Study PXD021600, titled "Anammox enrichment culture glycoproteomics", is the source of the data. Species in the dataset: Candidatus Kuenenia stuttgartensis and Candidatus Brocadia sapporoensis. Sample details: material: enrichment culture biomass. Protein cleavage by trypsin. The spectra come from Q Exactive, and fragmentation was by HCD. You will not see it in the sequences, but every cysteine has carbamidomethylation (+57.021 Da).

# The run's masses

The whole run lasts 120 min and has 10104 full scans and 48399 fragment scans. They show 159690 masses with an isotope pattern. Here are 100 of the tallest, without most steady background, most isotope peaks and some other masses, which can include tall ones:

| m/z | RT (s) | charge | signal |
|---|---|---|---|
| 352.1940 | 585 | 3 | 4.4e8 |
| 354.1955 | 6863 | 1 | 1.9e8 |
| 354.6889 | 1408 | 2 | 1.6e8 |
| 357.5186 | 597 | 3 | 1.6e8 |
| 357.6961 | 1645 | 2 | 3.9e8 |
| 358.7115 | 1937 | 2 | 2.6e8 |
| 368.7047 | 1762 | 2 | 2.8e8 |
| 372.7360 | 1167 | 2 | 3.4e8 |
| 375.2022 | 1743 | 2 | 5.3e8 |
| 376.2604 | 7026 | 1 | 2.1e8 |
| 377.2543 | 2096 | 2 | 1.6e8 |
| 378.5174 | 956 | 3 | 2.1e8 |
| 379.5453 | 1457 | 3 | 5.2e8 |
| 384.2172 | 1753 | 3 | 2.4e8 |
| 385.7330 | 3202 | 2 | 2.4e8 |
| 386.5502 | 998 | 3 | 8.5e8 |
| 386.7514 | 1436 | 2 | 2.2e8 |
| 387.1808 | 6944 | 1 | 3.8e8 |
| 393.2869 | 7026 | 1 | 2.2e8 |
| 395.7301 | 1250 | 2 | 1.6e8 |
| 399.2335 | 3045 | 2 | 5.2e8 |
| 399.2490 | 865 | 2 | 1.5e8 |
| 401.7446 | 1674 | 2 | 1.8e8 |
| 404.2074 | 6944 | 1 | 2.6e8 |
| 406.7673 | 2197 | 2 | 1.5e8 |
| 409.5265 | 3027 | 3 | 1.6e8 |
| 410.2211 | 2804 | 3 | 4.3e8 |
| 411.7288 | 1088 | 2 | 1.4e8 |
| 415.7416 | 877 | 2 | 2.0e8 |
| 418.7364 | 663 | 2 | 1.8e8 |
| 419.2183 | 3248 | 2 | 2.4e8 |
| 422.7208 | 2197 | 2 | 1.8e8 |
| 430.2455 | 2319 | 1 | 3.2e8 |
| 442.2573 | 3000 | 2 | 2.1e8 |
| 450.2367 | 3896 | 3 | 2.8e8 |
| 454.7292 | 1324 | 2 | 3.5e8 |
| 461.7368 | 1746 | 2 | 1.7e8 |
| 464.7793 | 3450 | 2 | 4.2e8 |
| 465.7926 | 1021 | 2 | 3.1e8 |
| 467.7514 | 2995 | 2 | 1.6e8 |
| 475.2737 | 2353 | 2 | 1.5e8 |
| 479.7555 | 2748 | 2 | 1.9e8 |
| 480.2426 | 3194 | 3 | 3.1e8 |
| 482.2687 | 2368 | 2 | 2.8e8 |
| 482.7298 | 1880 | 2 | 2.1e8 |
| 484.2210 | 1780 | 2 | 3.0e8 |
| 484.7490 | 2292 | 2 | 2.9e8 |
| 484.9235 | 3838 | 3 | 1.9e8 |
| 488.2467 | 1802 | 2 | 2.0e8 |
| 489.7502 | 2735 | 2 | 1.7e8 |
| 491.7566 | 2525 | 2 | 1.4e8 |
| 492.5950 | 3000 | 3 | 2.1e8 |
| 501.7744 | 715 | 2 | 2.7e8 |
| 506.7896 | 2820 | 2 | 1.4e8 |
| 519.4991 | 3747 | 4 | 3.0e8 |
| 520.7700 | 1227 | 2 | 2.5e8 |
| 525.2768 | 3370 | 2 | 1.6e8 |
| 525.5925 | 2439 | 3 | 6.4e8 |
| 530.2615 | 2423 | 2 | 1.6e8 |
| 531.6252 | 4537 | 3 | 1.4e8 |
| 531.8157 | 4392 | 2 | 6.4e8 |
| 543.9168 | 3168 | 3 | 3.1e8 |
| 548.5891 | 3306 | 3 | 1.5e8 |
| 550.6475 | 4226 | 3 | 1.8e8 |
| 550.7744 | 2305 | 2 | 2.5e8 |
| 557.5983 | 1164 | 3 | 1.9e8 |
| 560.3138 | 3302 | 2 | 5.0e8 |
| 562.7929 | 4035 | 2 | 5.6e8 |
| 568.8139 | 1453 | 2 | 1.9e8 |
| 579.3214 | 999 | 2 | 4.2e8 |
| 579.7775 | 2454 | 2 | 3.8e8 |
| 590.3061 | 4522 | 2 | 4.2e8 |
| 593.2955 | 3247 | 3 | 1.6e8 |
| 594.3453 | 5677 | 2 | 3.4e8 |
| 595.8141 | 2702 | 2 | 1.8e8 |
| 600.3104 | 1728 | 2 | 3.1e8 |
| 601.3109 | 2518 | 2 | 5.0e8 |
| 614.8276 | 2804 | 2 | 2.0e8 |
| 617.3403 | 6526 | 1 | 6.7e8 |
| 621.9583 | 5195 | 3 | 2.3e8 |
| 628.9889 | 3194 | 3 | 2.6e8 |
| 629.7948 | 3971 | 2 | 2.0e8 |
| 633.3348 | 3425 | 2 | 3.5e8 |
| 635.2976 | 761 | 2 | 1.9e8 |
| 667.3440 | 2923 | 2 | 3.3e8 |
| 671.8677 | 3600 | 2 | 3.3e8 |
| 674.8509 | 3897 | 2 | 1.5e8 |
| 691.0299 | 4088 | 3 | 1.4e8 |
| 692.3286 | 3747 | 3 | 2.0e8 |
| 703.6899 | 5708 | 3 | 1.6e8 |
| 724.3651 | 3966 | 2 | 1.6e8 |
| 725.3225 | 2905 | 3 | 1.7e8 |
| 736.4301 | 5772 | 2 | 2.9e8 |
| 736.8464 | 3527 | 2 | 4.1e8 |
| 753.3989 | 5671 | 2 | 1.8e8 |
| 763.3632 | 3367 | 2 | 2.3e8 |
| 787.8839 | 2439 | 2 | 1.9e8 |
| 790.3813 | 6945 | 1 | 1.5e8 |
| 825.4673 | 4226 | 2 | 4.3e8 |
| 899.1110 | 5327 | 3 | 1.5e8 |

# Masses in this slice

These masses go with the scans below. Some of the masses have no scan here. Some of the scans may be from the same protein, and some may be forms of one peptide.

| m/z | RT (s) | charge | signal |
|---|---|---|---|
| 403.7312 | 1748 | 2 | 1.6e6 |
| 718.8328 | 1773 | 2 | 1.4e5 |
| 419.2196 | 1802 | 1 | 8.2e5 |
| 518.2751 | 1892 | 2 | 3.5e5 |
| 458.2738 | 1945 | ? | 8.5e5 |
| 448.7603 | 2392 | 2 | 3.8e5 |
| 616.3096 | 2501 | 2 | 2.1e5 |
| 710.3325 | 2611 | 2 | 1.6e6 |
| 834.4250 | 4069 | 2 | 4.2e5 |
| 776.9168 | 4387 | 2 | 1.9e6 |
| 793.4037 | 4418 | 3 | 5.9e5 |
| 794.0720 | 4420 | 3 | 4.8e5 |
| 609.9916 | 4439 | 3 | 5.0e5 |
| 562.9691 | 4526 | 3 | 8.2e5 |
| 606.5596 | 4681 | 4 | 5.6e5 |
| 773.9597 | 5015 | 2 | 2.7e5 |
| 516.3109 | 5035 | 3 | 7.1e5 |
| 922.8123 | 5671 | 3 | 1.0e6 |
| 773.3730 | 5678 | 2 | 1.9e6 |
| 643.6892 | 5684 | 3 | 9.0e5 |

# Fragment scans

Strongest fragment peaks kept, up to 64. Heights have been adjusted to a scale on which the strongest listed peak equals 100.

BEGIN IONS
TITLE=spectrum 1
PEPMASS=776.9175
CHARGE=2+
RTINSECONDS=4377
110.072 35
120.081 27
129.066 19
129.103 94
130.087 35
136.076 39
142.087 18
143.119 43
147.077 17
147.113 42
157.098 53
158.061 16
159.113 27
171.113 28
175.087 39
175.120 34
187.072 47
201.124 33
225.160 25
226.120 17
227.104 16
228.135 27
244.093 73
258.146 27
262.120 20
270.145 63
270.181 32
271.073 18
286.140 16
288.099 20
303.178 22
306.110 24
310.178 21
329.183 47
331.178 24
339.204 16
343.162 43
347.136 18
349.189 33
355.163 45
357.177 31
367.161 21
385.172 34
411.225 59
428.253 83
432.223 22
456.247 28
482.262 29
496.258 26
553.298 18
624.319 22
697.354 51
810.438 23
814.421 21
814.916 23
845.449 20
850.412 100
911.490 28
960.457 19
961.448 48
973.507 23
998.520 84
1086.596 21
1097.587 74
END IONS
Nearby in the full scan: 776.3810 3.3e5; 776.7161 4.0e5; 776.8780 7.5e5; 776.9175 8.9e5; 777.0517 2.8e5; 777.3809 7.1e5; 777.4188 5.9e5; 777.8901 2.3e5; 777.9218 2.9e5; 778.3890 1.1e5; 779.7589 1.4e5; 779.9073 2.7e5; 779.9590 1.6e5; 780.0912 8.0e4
Explained peaks:
129.10  a2+
130.09  y1-NH3+
136.08  immonium Y
147.11  y1+
157.10  b2+
244.09  int GEG
258.15  a3+
270.18  int GIV
286.14  b3+
310.18  y2+
329.18  int IGSA
343.16  b4+
357.18  int GEGI
411.23  y3+
428.25  a5+
456.25  b5+
482.26  y4+
553.30  y5+
697.35  y7+
810.44  y8+
911.49  y9+
998.52  y10+
1097.59  y11+
Likeliest peptide: VGEGIVSTIGSAATYK - 99%

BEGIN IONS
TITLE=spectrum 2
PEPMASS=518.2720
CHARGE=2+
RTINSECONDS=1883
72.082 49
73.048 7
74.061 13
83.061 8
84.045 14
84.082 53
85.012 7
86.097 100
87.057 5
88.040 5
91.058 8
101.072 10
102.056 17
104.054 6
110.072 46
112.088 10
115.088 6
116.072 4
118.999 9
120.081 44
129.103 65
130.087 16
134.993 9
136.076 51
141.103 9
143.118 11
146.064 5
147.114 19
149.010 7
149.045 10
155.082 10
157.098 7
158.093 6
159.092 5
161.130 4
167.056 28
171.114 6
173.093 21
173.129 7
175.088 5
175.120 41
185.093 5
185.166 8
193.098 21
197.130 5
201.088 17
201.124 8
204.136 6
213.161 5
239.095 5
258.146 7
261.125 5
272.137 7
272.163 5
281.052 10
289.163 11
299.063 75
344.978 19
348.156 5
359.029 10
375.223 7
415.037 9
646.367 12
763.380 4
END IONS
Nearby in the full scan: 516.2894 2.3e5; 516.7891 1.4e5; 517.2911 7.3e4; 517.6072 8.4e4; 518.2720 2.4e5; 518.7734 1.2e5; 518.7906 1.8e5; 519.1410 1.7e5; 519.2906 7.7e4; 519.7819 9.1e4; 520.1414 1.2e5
Explained peaks:
72.08  immonium V
84.05  immonium E-H2O
84.08  immonium K-NH3
86.10  immonium L/I
102.06  immonium E
129.10  y1-H2O+
130.09  y1-NH3+
136.08  immonium Y
147.11  y1+
173.09  a2+
201.09  b2+
258.15  y2-H2O+
348.16  int SPY
375.22  y3+
Likeliest peptide: AESPYLVEK - 85%

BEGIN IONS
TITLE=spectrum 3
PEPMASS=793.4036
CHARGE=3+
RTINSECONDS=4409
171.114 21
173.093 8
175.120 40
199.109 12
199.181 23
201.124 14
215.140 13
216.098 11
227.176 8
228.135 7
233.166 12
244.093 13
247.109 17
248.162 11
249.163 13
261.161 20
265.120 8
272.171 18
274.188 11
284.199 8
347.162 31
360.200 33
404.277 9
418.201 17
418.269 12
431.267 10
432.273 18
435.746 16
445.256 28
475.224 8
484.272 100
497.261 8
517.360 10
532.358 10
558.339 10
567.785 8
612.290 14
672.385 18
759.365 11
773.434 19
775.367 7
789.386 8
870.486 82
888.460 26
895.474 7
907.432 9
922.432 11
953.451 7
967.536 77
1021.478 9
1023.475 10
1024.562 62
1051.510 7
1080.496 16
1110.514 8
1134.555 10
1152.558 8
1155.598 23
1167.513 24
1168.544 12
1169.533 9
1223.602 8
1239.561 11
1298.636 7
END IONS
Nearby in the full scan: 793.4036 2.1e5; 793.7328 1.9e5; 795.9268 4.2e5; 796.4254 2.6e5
Explained peaks:
171.11  b2+
173.09  int TA
175.12  y1+
199.11  int PT
216.10  int TN
228.14  int NI
247.11  int YT-H2O
265.12  int YT
274.19  y2+
435.75  y8++
445.26  y4+
484.27  y9++
558.34  y5+
567.79  b10-H2O++
672.39  y6+
773.43  y7+
789.39  b7+
870.49  y8+
888.46  b8+
967.54  y9+
1024.56  y10+
1051.51  b9+
1134.56  b10-H2O+
1152.56  b10+
1155.60  y11+
1223.60  b11+
Likeliest peptide: IGMTKEEVYTAMGPPTNIGNVR - 99%

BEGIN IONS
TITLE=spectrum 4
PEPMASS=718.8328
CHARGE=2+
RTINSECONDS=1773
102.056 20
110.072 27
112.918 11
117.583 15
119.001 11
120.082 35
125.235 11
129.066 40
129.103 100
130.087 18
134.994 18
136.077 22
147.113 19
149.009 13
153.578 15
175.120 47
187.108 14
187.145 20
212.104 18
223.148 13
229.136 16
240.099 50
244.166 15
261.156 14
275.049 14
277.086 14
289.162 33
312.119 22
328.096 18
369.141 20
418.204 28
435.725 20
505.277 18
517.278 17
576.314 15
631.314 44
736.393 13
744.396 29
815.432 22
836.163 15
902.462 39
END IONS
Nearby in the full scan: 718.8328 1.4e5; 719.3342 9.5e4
Explained peaks:
102.06  a1+
175.12  y1+
240.10  b2-H2O+
289.16  y2+
369.14  b3-H2O+
418.20  y3+
517.28  y4+
631.31  y5+
744.40  y6+
815.43  y7+
902.46  y8+
Likeliest peptide: EQEM[Oxidation]SALNVENR as its M+1 isotope - 99%

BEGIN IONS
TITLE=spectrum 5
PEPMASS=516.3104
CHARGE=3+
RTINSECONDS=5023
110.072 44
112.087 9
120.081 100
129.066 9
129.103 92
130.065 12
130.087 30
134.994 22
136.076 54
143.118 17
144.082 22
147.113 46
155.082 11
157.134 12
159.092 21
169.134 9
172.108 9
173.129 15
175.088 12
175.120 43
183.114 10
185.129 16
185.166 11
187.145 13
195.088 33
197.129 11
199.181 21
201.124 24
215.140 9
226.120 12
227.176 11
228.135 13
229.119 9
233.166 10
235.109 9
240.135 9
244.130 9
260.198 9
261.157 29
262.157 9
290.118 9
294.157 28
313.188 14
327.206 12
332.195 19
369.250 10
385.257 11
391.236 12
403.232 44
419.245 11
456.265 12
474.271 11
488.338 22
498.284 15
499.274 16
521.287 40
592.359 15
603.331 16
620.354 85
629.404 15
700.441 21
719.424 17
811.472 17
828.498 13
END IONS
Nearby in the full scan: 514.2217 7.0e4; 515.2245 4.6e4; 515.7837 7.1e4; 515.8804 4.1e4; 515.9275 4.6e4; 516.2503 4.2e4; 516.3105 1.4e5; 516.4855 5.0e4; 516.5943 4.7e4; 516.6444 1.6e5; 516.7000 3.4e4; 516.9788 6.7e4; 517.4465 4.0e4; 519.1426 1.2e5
Explained peaks:
110.07  immonium H
129.10  y1-H2O+
130.09  y1-NH3+
147.11  y1+
195.09  b2+
244.13  y2-NH3+
261.16  y2+
294.16  b3+
313.19  int NVV
327.21  int VLN
332.20  y3+
369.25  int ALIA
403.23  y4+
521.29  b5+
592.36  a6+
603.33  b6-NH3+
620.35  b6+
629.40  y6+
700.44  y7+
719.42  b7+
811.47  y8-NH3+
828.50  y8+
Likeliest peptide: GHVLNVVQALIAANK - 99%

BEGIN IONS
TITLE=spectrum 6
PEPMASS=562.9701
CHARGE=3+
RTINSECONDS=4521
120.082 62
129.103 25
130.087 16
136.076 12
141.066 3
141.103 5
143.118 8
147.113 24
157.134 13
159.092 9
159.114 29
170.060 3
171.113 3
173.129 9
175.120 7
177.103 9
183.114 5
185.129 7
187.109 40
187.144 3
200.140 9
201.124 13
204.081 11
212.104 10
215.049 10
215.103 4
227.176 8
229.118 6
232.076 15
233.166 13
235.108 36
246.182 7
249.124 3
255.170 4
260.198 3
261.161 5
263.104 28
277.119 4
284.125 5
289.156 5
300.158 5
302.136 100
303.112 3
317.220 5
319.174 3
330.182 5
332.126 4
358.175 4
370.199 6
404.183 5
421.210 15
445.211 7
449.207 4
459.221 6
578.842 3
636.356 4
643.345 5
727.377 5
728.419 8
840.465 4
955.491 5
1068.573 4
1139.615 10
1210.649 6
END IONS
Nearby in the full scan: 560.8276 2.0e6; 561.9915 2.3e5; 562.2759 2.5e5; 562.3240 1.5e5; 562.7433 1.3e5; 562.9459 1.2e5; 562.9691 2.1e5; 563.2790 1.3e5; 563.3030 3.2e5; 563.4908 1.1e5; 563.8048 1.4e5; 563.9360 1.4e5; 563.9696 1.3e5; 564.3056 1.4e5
Explained peaks:
129.10  y1-H2O+
130.09  y1-NH3+
147.11  y1+
159.11  y3++
204.08  a2+
232.08  b2+
246.18  y2+
303.11  b3+
317.22  y3+
578.84  y11++
636.36  y12++
728.42  y14++
Likeliest peptide: ACAIDLAGRDVLDAVK - 90%

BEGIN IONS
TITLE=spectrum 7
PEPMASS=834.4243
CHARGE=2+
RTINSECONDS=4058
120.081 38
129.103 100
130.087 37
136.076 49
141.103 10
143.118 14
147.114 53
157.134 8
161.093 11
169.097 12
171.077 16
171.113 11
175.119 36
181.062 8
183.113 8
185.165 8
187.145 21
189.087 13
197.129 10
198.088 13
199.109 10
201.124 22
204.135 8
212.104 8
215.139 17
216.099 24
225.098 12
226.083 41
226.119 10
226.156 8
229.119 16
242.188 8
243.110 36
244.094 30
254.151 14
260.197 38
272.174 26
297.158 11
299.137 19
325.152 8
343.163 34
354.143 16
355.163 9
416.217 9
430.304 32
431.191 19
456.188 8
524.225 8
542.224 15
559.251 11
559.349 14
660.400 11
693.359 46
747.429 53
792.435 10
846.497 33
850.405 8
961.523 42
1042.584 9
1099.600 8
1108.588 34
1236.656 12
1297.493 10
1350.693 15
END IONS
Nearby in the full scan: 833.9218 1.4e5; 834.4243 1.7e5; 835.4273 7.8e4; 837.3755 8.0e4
Explained peaks:
120.08  immonium F
129.10  y1-H2O+
130.09  y1-NH3+
147.11  y1+
161.09  a2+
171.08  b2-H2O+
189.09  b2+
242.19  y2-H2O+
260.20  y2+
299.14  b3-H2O+
430.30  y4+
431.19  b4+
542.22  b5-NH3+
559.25  b5+
559.35  y5+
660.40  y6+
747.43  y7+
846.50  y8+
961.52  y9+
1108.59  y10+
1236.66  y11+
1350.69  y12+
Likeliest peptide: TSQNQFDVSTEGILK as its M+1 isotope - 99%

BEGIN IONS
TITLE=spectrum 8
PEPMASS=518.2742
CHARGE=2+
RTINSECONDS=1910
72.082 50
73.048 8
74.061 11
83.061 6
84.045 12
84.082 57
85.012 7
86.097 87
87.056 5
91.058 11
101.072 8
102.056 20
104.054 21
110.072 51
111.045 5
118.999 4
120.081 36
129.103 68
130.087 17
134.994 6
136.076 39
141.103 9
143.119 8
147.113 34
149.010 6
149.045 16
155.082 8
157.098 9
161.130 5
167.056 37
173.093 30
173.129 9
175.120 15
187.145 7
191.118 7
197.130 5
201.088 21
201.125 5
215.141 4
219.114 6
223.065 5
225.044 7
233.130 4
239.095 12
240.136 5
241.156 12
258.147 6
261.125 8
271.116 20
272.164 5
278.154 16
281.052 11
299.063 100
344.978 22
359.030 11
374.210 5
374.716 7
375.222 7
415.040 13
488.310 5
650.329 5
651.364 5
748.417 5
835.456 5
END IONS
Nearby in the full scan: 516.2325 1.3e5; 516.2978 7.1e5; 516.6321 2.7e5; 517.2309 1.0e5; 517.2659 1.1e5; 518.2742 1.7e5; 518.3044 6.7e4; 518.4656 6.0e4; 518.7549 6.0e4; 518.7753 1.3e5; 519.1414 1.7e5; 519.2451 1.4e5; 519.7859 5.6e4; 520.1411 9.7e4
The same precursor as scan 2 and at about the same time. The peaks in common include that scan's b2+, y1+ and y3+.
Explained peaks:
72.08  immonium V
84.05  immonium E-H2O
84.08  immonium K-NH3
86.10  immonium L/I
102.06  immonium E
129.10  y1-H2O+
130.09  y1-NH3+
136.08  immonium Y
147.11  y1+
173.09  a2+
201.09  b2+
258.15  y2-H2O+
374.21  int PYL
374.72  y6++
375.22  y3+
488.31  y4+
651.36  y5+
748.42  y6+
835.46  y7+
Likeliest peptide: AESPYLVEK - 99%

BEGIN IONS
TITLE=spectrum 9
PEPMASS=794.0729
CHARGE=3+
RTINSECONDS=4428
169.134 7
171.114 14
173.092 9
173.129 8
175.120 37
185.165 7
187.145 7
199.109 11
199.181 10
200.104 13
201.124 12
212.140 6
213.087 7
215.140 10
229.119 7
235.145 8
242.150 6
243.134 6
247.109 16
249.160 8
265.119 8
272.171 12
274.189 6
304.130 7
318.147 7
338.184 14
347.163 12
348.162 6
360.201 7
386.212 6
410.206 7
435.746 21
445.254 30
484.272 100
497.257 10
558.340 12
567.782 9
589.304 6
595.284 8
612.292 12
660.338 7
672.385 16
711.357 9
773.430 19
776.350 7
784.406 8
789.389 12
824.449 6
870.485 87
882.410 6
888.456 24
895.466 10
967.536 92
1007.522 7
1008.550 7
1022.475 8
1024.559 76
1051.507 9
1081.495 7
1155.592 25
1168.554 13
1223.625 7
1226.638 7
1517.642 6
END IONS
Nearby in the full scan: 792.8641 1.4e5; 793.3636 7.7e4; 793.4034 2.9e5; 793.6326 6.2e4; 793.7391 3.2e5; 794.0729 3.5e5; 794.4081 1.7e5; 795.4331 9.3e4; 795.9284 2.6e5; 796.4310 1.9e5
Explained peaks:
171.11  b2+
173.09  int TA
175.12  y1+
199.11  int PT
201.12  int EV-CO
229.12  int EV
247.11  int YT-H2O
265.12  int YT
274.19  y2+
410.21  int PPTN
435.75  y8++
445.25  y4+
484.27  y9++
558.34  y5+
567.78  b10-H2O++
660.34  b6+
672.39  y6+
773.43  y7+
789.39  b7+
870.49  y8+
888.46  b8+
967.54  y9+
1024.56  y10+
1155.59  y11+
1226.64  y12+
Likeliest peptide: IGMTKEEVYTAMGPPTNIGNVR as its M+2 isotope - 99%

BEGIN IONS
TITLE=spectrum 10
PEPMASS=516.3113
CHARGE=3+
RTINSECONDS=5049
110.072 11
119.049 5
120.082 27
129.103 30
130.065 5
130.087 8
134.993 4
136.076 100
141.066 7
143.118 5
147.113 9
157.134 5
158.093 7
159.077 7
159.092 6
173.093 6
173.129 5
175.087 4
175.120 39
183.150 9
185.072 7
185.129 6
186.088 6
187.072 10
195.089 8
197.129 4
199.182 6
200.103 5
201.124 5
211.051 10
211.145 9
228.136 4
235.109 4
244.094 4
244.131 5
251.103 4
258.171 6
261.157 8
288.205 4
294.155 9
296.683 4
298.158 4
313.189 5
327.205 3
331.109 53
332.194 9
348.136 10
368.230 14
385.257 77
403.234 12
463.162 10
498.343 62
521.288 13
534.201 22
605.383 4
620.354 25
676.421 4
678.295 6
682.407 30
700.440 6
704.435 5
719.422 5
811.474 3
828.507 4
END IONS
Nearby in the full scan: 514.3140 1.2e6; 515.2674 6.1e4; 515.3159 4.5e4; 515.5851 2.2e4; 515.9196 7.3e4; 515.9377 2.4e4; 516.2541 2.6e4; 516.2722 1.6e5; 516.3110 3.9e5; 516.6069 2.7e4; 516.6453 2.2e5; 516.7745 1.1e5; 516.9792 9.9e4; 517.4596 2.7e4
The same precursor as scan 5 and at about the same time. The peaks in common include that scan's b6+, b7+, y1+, y2+, y3+, y4+, y7+ and y8+.
Explained peaks:
110.07  immonium H
129.10  y1-H2O+
130.09  y1-NH3+
147.11  y1+
195.09  b2+
244.13  y2-NH3+
261.16  y2+
294.16  b3+
332.19  y3+
403.23  y4+
521.29  b5+
620.35  b6+
700.44  y7+
719.42  b7+
811.47  y8-NH3+
828.51  y8+
Likeliest peptide: GHVLNVVQALIAANK - 99%

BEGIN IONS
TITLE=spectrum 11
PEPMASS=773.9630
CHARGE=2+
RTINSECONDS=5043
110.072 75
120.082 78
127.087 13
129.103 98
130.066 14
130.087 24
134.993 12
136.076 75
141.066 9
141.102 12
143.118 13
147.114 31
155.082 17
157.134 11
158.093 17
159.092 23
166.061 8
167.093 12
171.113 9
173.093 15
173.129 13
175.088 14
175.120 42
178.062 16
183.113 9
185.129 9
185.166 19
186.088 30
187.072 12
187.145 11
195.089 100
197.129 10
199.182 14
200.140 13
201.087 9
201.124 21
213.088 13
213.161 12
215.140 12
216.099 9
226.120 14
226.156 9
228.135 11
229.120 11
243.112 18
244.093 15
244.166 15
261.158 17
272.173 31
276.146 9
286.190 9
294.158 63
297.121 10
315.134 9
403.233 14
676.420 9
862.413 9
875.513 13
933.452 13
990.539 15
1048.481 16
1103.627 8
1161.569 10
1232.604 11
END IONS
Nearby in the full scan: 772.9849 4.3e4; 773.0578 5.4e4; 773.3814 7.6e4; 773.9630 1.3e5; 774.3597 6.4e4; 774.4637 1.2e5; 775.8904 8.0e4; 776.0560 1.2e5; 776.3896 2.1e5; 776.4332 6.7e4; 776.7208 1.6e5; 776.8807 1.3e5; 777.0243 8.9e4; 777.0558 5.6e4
Same neutral mass as scan 10, in a different charge state and at about the same time. Recurring here: that scan's b2+, b3+, y1+, y2+ and y4+.
Explained peaks:
110.07  immonium H
129.10  y1-H2O+
130.09  y1-NH3+
147.11  y1+
167.09  a2+
195.09  b2+
261.16  y2+
276.15  b3-H2O+
294.16  b3+
403.23  y4+
Likeliest peptide: GHVLNVVQALIAANK - 90%
Looks chimeric with: NAGAAIDAALNEMER/2 at m/z 773.38, with y1+ 175.12, b2+ 186.09, b3+ 243.11, y7+ 862.41, y8+ 933.45, y9+ 1048.48, y10+ 1161.57, y11+ 1232.60

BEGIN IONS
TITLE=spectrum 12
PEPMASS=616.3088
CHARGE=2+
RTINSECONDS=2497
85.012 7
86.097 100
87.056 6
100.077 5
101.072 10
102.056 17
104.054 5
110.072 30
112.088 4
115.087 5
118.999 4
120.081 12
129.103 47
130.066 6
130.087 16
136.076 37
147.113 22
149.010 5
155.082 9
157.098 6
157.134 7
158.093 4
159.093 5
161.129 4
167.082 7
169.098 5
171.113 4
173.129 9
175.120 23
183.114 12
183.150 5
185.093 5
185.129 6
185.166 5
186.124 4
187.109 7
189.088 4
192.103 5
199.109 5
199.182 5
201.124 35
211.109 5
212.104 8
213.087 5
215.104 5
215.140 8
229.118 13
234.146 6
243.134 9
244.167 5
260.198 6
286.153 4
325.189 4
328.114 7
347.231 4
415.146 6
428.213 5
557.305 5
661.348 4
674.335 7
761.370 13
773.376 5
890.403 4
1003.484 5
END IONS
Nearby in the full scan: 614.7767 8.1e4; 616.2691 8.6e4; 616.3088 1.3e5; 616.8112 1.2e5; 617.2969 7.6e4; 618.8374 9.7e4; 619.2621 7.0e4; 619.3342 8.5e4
Explained peaks:
86.10  immonium L/I
102.06  a1+
129.10  y1-H2O+
130.09  y1-NH3+
147.11  y1+
201.12  a2+
211.11  b2-H2O+
229.12  b2+
234.15  y2+
328.11  int PDD
347.23  y3+
415.15  int SPDD
674.34  y6+
761.37  y7+
890.40  y8+
1003.48  y9+
Likeliest peptide: EVLESPDDISK - 99%

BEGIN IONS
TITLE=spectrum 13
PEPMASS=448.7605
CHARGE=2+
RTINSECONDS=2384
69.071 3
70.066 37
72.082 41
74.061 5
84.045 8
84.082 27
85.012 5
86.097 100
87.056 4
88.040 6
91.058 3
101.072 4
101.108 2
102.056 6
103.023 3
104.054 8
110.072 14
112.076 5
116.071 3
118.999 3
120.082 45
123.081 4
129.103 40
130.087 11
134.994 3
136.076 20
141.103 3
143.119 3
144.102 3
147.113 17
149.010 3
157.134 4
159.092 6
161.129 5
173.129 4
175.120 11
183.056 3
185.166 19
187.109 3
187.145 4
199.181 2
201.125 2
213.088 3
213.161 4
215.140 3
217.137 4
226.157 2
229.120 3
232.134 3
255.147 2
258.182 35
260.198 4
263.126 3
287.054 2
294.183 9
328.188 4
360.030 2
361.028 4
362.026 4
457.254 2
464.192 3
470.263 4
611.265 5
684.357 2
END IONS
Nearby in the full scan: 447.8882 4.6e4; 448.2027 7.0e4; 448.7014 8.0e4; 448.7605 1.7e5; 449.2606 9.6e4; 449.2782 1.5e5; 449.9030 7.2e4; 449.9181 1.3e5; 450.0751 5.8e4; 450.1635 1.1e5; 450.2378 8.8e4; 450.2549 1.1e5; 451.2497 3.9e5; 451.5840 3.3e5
Explained peaks: no assignments
Likeliest peptide: unidentified

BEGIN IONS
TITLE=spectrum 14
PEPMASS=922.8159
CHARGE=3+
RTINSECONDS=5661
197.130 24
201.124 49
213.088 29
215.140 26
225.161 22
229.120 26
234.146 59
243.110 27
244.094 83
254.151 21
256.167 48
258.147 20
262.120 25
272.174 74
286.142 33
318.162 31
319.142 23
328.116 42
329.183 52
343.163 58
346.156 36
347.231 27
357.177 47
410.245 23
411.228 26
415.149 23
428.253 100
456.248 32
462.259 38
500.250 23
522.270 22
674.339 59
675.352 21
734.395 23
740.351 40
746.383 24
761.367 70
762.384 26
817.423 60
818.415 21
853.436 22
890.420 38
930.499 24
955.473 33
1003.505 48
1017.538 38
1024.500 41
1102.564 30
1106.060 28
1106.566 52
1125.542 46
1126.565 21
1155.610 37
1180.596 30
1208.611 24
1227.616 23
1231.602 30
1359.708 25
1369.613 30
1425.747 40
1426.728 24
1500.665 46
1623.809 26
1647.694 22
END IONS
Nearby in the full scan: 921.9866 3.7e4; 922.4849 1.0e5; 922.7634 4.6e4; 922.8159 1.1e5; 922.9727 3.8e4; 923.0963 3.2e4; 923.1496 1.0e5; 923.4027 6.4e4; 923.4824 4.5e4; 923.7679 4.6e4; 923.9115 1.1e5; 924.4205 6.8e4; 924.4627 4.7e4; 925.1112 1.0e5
Explained peaks:
234.15  y2+
244.09  int GEG
258.15  a3+
286.14  b3+
328.12  int PDD
329.18  int IGSA
343.16  b4+
347.23  y3+
357.18  int GEGI
415.15  int SPDD
428.25  a5+
456.25  b5+
462.26  y4+
674.34  y6+
761.37  y7+
890.42  y8+
955.47  y18++
1003.51  y9+
1102.56  y10+
1106.06  y21++
1106.57  y21++ 13C
1155.61  y22++
1231.60  y11+
1359.71  y12+
1623.81  y14+
Likeliest peptide: VGEGIVSTIGSAATYKEVLESPDDISK as its M+1 isotope - 99%

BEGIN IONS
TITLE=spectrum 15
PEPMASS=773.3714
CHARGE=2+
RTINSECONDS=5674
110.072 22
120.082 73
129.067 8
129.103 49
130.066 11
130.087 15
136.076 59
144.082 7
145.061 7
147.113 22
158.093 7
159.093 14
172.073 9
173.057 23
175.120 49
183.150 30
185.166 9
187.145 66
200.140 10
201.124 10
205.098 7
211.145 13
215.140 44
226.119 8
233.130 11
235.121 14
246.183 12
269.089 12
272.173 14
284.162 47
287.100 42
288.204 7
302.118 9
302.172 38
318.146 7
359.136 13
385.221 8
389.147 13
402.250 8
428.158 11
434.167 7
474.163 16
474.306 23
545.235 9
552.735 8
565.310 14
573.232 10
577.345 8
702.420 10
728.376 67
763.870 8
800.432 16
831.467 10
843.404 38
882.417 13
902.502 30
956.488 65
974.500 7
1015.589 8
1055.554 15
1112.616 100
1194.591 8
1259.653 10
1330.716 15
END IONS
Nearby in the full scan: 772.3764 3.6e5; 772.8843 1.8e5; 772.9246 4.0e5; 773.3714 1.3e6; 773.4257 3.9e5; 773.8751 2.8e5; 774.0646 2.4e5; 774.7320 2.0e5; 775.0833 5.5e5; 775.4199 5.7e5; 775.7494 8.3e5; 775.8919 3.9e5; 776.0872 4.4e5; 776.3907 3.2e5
Explained peaks:
120.08  immonium F
136.08  immonium Y
145.06  a2+
158.09  y1-NH3+
173.06  b2+
175.12  y1+
269.09  b3-H2O+
287.10  b3+
288.20  y2+
385.22  y3-NH3+
402.25  y3+
434.17  b4+
474.16  b5-NH3+
565.31  y4+
573.23  b6-NH3+
728.38  y5+
843.40  y6+
956.49  y7+
1055.55  y8+
1259.65  y10+
Likeliest peptide: DGNFGVLDYYNLR - 99%
Looks chimeric with: TLSMPIAELDLSVR/2 at m/z 772.92, with b2+ 215.14, b3+ 302.17, y4+ 474.31, y6+ 702.42, y8+ 902.50, y9+ 1015.59, y12+ 1330.72

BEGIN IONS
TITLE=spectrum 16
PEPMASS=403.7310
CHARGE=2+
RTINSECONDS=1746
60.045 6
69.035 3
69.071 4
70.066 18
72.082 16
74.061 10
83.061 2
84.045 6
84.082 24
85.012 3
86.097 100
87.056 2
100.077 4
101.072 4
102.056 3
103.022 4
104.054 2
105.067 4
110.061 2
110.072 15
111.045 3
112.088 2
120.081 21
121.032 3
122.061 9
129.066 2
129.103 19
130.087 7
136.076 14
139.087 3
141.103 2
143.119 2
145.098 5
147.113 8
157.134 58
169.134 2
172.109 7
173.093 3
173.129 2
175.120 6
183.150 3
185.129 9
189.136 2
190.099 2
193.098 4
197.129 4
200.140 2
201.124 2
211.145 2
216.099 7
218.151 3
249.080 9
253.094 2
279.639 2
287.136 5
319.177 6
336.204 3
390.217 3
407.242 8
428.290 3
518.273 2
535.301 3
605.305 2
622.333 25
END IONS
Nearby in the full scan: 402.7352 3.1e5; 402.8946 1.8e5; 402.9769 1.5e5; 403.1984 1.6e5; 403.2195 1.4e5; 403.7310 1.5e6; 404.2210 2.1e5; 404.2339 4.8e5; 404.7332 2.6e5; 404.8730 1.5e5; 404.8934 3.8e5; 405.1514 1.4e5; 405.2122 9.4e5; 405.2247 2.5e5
Explained peaks:
60.05  immonium S
84.05  immonium Q-NH3
86.10  immonium L/I
101.07  immonium Q
120.08  immonium F
157.13  a2+
172.11  y1-NH3+
173.13  int IS-CO
185.13  b2+
189.14  y1+
201.12  int IS
216.10  int SQ
287.14  int SQA
319.18  y2-NH3+
336.20  y2+
390.22  y3-NH3+
407.24  y3+
518.27  y4-NH3+
535.30  y4+
605.31  y5-NH3+
622.33  y5+
Likeliest peptide: AISQAFR[Methyl] - 90%

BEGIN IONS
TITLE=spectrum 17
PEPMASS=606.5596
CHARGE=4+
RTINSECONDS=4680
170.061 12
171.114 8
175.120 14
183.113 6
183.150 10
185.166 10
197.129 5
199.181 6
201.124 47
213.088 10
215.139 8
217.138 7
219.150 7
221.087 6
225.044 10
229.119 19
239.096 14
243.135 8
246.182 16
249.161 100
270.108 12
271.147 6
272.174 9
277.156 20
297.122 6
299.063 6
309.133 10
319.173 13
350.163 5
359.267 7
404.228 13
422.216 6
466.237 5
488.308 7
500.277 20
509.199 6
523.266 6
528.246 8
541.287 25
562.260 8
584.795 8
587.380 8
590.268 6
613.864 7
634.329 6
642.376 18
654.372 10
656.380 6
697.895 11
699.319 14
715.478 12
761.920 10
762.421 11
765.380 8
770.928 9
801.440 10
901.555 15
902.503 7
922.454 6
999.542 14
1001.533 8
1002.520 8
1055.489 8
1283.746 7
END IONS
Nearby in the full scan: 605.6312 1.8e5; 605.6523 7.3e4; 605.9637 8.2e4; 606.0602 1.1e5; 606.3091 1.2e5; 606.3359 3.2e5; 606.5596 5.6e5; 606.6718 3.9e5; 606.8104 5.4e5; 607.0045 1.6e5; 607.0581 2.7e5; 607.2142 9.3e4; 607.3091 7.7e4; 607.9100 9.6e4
Explained peaks:
175.12  y1+
271.15  y5++
309.13  b3+
319.17  y6-NH3++
404.23  y4+
422.22  b4+
500.28  y9++
523.27  b5+
541.29  y5+
634.33  y16+++
654.37  y6+
801.44  y7+
922.45  b8+
999.54  y9+
Likeliest peptide: GNHITWVNWQSTPTFIHAGTR - 99%

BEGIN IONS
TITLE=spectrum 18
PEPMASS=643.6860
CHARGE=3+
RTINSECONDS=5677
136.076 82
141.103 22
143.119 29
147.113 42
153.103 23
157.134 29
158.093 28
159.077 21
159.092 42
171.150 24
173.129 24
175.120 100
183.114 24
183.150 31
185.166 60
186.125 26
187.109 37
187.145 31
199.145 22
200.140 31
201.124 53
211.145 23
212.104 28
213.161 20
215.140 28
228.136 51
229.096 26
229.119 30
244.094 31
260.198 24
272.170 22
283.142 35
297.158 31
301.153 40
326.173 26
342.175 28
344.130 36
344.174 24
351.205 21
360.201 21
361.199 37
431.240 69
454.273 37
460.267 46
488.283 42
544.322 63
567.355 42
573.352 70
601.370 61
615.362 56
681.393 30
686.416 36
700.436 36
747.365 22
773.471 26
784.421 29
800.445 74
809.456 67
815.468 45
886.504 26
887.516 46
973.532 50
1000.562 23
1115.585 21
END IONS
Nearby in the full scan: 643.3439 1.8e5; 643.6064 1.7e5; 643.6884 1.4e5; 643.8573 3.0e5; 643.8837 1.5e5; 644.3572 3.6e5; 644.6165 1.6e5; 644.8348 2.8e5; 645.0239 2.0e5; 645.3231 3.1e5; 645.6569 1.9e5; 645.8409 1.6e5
Explained peaks:
147.11  y1+
260.20  y2+
326.17  int PLD
454.27  b4+
488.28  y4+
567.36  b5+
601.37  y5+
681.39  b6+
700.44  y6+
809.46  b7+
815.47  y7+
886.50  y8+
973.53  y9+
Likeliest peptide: KPLDINQFSADVLNNIK - 90%

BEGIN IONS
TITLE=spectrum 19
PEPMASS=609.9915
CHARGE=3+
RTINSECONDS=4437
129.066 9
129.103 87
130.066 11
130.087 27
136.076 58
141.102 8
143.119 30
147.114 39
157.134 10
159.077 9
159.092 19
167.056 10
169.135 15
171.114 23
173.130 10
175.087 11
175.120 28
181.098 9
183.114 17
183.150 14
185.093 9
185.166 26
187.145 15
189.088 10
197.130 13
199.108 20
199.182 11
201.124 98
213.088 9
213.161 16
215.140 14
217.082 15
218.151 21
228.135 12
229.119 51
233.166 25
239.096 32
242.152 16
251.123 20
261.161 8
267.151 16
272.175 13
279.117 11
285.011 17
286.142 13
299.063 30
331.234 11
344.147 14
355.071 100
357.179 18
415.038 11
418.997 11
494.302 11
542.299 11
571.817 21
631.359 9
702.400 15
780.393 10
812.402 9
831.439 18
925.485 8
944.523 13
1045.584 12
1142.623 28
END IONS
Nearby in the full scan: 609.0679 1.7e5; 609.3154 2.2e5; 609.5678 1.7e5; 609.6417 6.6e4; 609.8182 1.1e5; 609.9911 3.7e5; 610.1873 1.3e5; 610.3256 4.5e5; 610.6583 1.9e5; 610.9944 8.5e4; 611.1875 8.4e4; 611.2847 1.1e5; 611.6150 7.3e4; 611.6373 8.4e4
Explained peaks:
129.07  b2+
129.10  y1-H2O+
130.09  y1-NH3+
136.08  immonium Y
147.11  y1+
201.12  y2-NH3+
218.15  y2+
242.15  b3+
286.14  int GID
331.23  y3+
344.15  int DID
357.18  b4+
494.30  y4+
571.82  y10++
631.36  y5+
702.40  y6+
831.44  y7+
944.52  y8+
1045.58  y9+
1142.62  y10+
Likeliest peptide: AGIDIDTPTLEAHYLAK - 99%

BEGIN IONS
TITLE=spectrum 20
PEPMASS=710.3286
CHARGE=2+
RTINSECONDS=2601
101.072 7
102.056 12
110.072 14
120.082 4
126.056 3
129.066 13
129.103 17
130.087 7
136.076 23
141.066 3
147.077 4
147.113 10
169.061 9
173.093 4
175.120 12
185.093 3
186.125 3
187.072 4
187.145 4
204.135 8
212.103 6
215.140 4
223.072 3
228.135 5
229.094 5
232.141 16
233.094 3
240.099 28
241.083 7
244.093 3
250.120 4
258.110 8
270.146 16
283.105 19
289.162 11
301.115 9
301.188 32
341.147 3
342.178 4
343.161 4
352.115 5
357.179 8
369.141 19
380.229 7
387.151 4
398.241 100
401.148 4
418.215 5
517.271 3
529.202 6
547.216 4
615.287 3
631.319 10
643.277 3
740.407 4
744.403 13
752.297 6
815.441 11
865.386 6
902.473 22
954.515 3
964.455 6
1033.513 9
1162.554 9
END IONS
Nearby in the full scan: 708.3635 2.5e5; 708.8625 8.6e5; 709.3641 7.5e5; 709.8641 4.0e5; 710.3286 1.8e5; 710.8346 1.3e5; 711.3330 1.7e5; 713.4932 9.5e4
Explained peaks:
101.07  immonium Q
102.06  a1+
175.12  y1+
240.10  b2-H2O+
241.08  b2-NH3+
258.11  b2+
289.16  y2+
343.16  int NVE
369.14  b3-H2O+
387.15  b3+
398.24  int ALNV
517.27  y4+
631.32  y5+
744.40  y6+
815.44  y7+
902.47  y8+
1033.51  y9+
1162.55  y10+
Likeliest peptide: EQEMSALNVENR - 90%

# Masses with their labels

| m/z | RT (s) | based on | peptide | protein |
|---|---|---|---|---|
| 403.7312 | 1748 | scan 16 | AISQAFR[Methyl] | floA |
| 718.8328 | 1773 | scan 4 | EQEM[Oxidation]SALNVENR as its M+1 isotope | floA |
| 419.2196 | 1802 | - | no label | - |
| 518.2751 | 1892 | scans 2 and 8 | AESPYLVEK | Uncharacterized protein (Q1Q277) |
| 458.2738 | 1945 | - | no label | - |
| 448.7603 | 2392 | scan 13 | no label | - |
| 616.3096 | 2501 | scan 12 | EVLESPDDISK | floA |
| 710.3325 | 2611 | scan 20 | EQEMSALNVENR | floA |
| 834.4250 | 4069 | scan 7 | TSQNQFDVSTEGILK as its M+1 isotope | Uncharacterized protein (Q1Q277) |
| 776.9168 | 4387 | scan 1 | VGEGIVSTIGSAATYK | floA |
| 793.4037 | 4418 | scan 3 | IGMTKEEVYTAMGPPTNIGNVR | Uncharacterized protein (Q1Q277) |
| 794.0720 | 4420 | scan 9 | IGMTKEEVYTAMGPPTNIGNVR as its M+2 isotope | Uncharacterized protein (Q1Q277) |
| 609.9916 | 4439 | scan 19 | AGIDIDTPTLEAHYLAK | floA |
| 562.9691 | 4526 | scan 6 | ACAIDLAGRDVLDAVK | floA |
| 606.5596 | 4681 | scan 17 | GNHITWVNWQSTPTFIHAGTR | Uncharacterized protein (Q1Q277) |
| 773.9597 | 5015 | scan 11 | GHVLNVVQALIAANK | floA |
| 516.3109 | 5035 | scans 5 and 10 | GHVLNVVQALIAANK | floA |
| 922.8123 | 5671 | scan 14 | VGEGIVSTIGSAATYKEVLESPDDISK as its M+1 isotope | floA |
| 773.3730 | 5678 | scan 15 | DGNFGVLDYYNLR | floA |
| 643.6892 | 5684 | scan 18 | KPLDINQFSADVLNNIK | Uncharacterized protein (Q1Q277) |

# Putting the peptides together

- Scans 1, 4, 5, 6, 10, 11, 12, 14, 15, 16, 19 and 20: 9 peptides of Flotillin-like protein FloA (floA, Q1PX89, Kuenenia stuttgartiensis). These scans cover residues 77-108, 118-133, 191-217, 277-288 and 301-320 of its 343 residues.
- Scans 2, 3, 7, 8, 9, 17 and 18: 5 peptides of Uncharacterized protein (KsCSTR_17740, Q1Q277, Kuenenia stuttgartiensis). These scans cover residues 51-65, 100-108, 145-165, 205-221 and 227-248 of its 293 residues.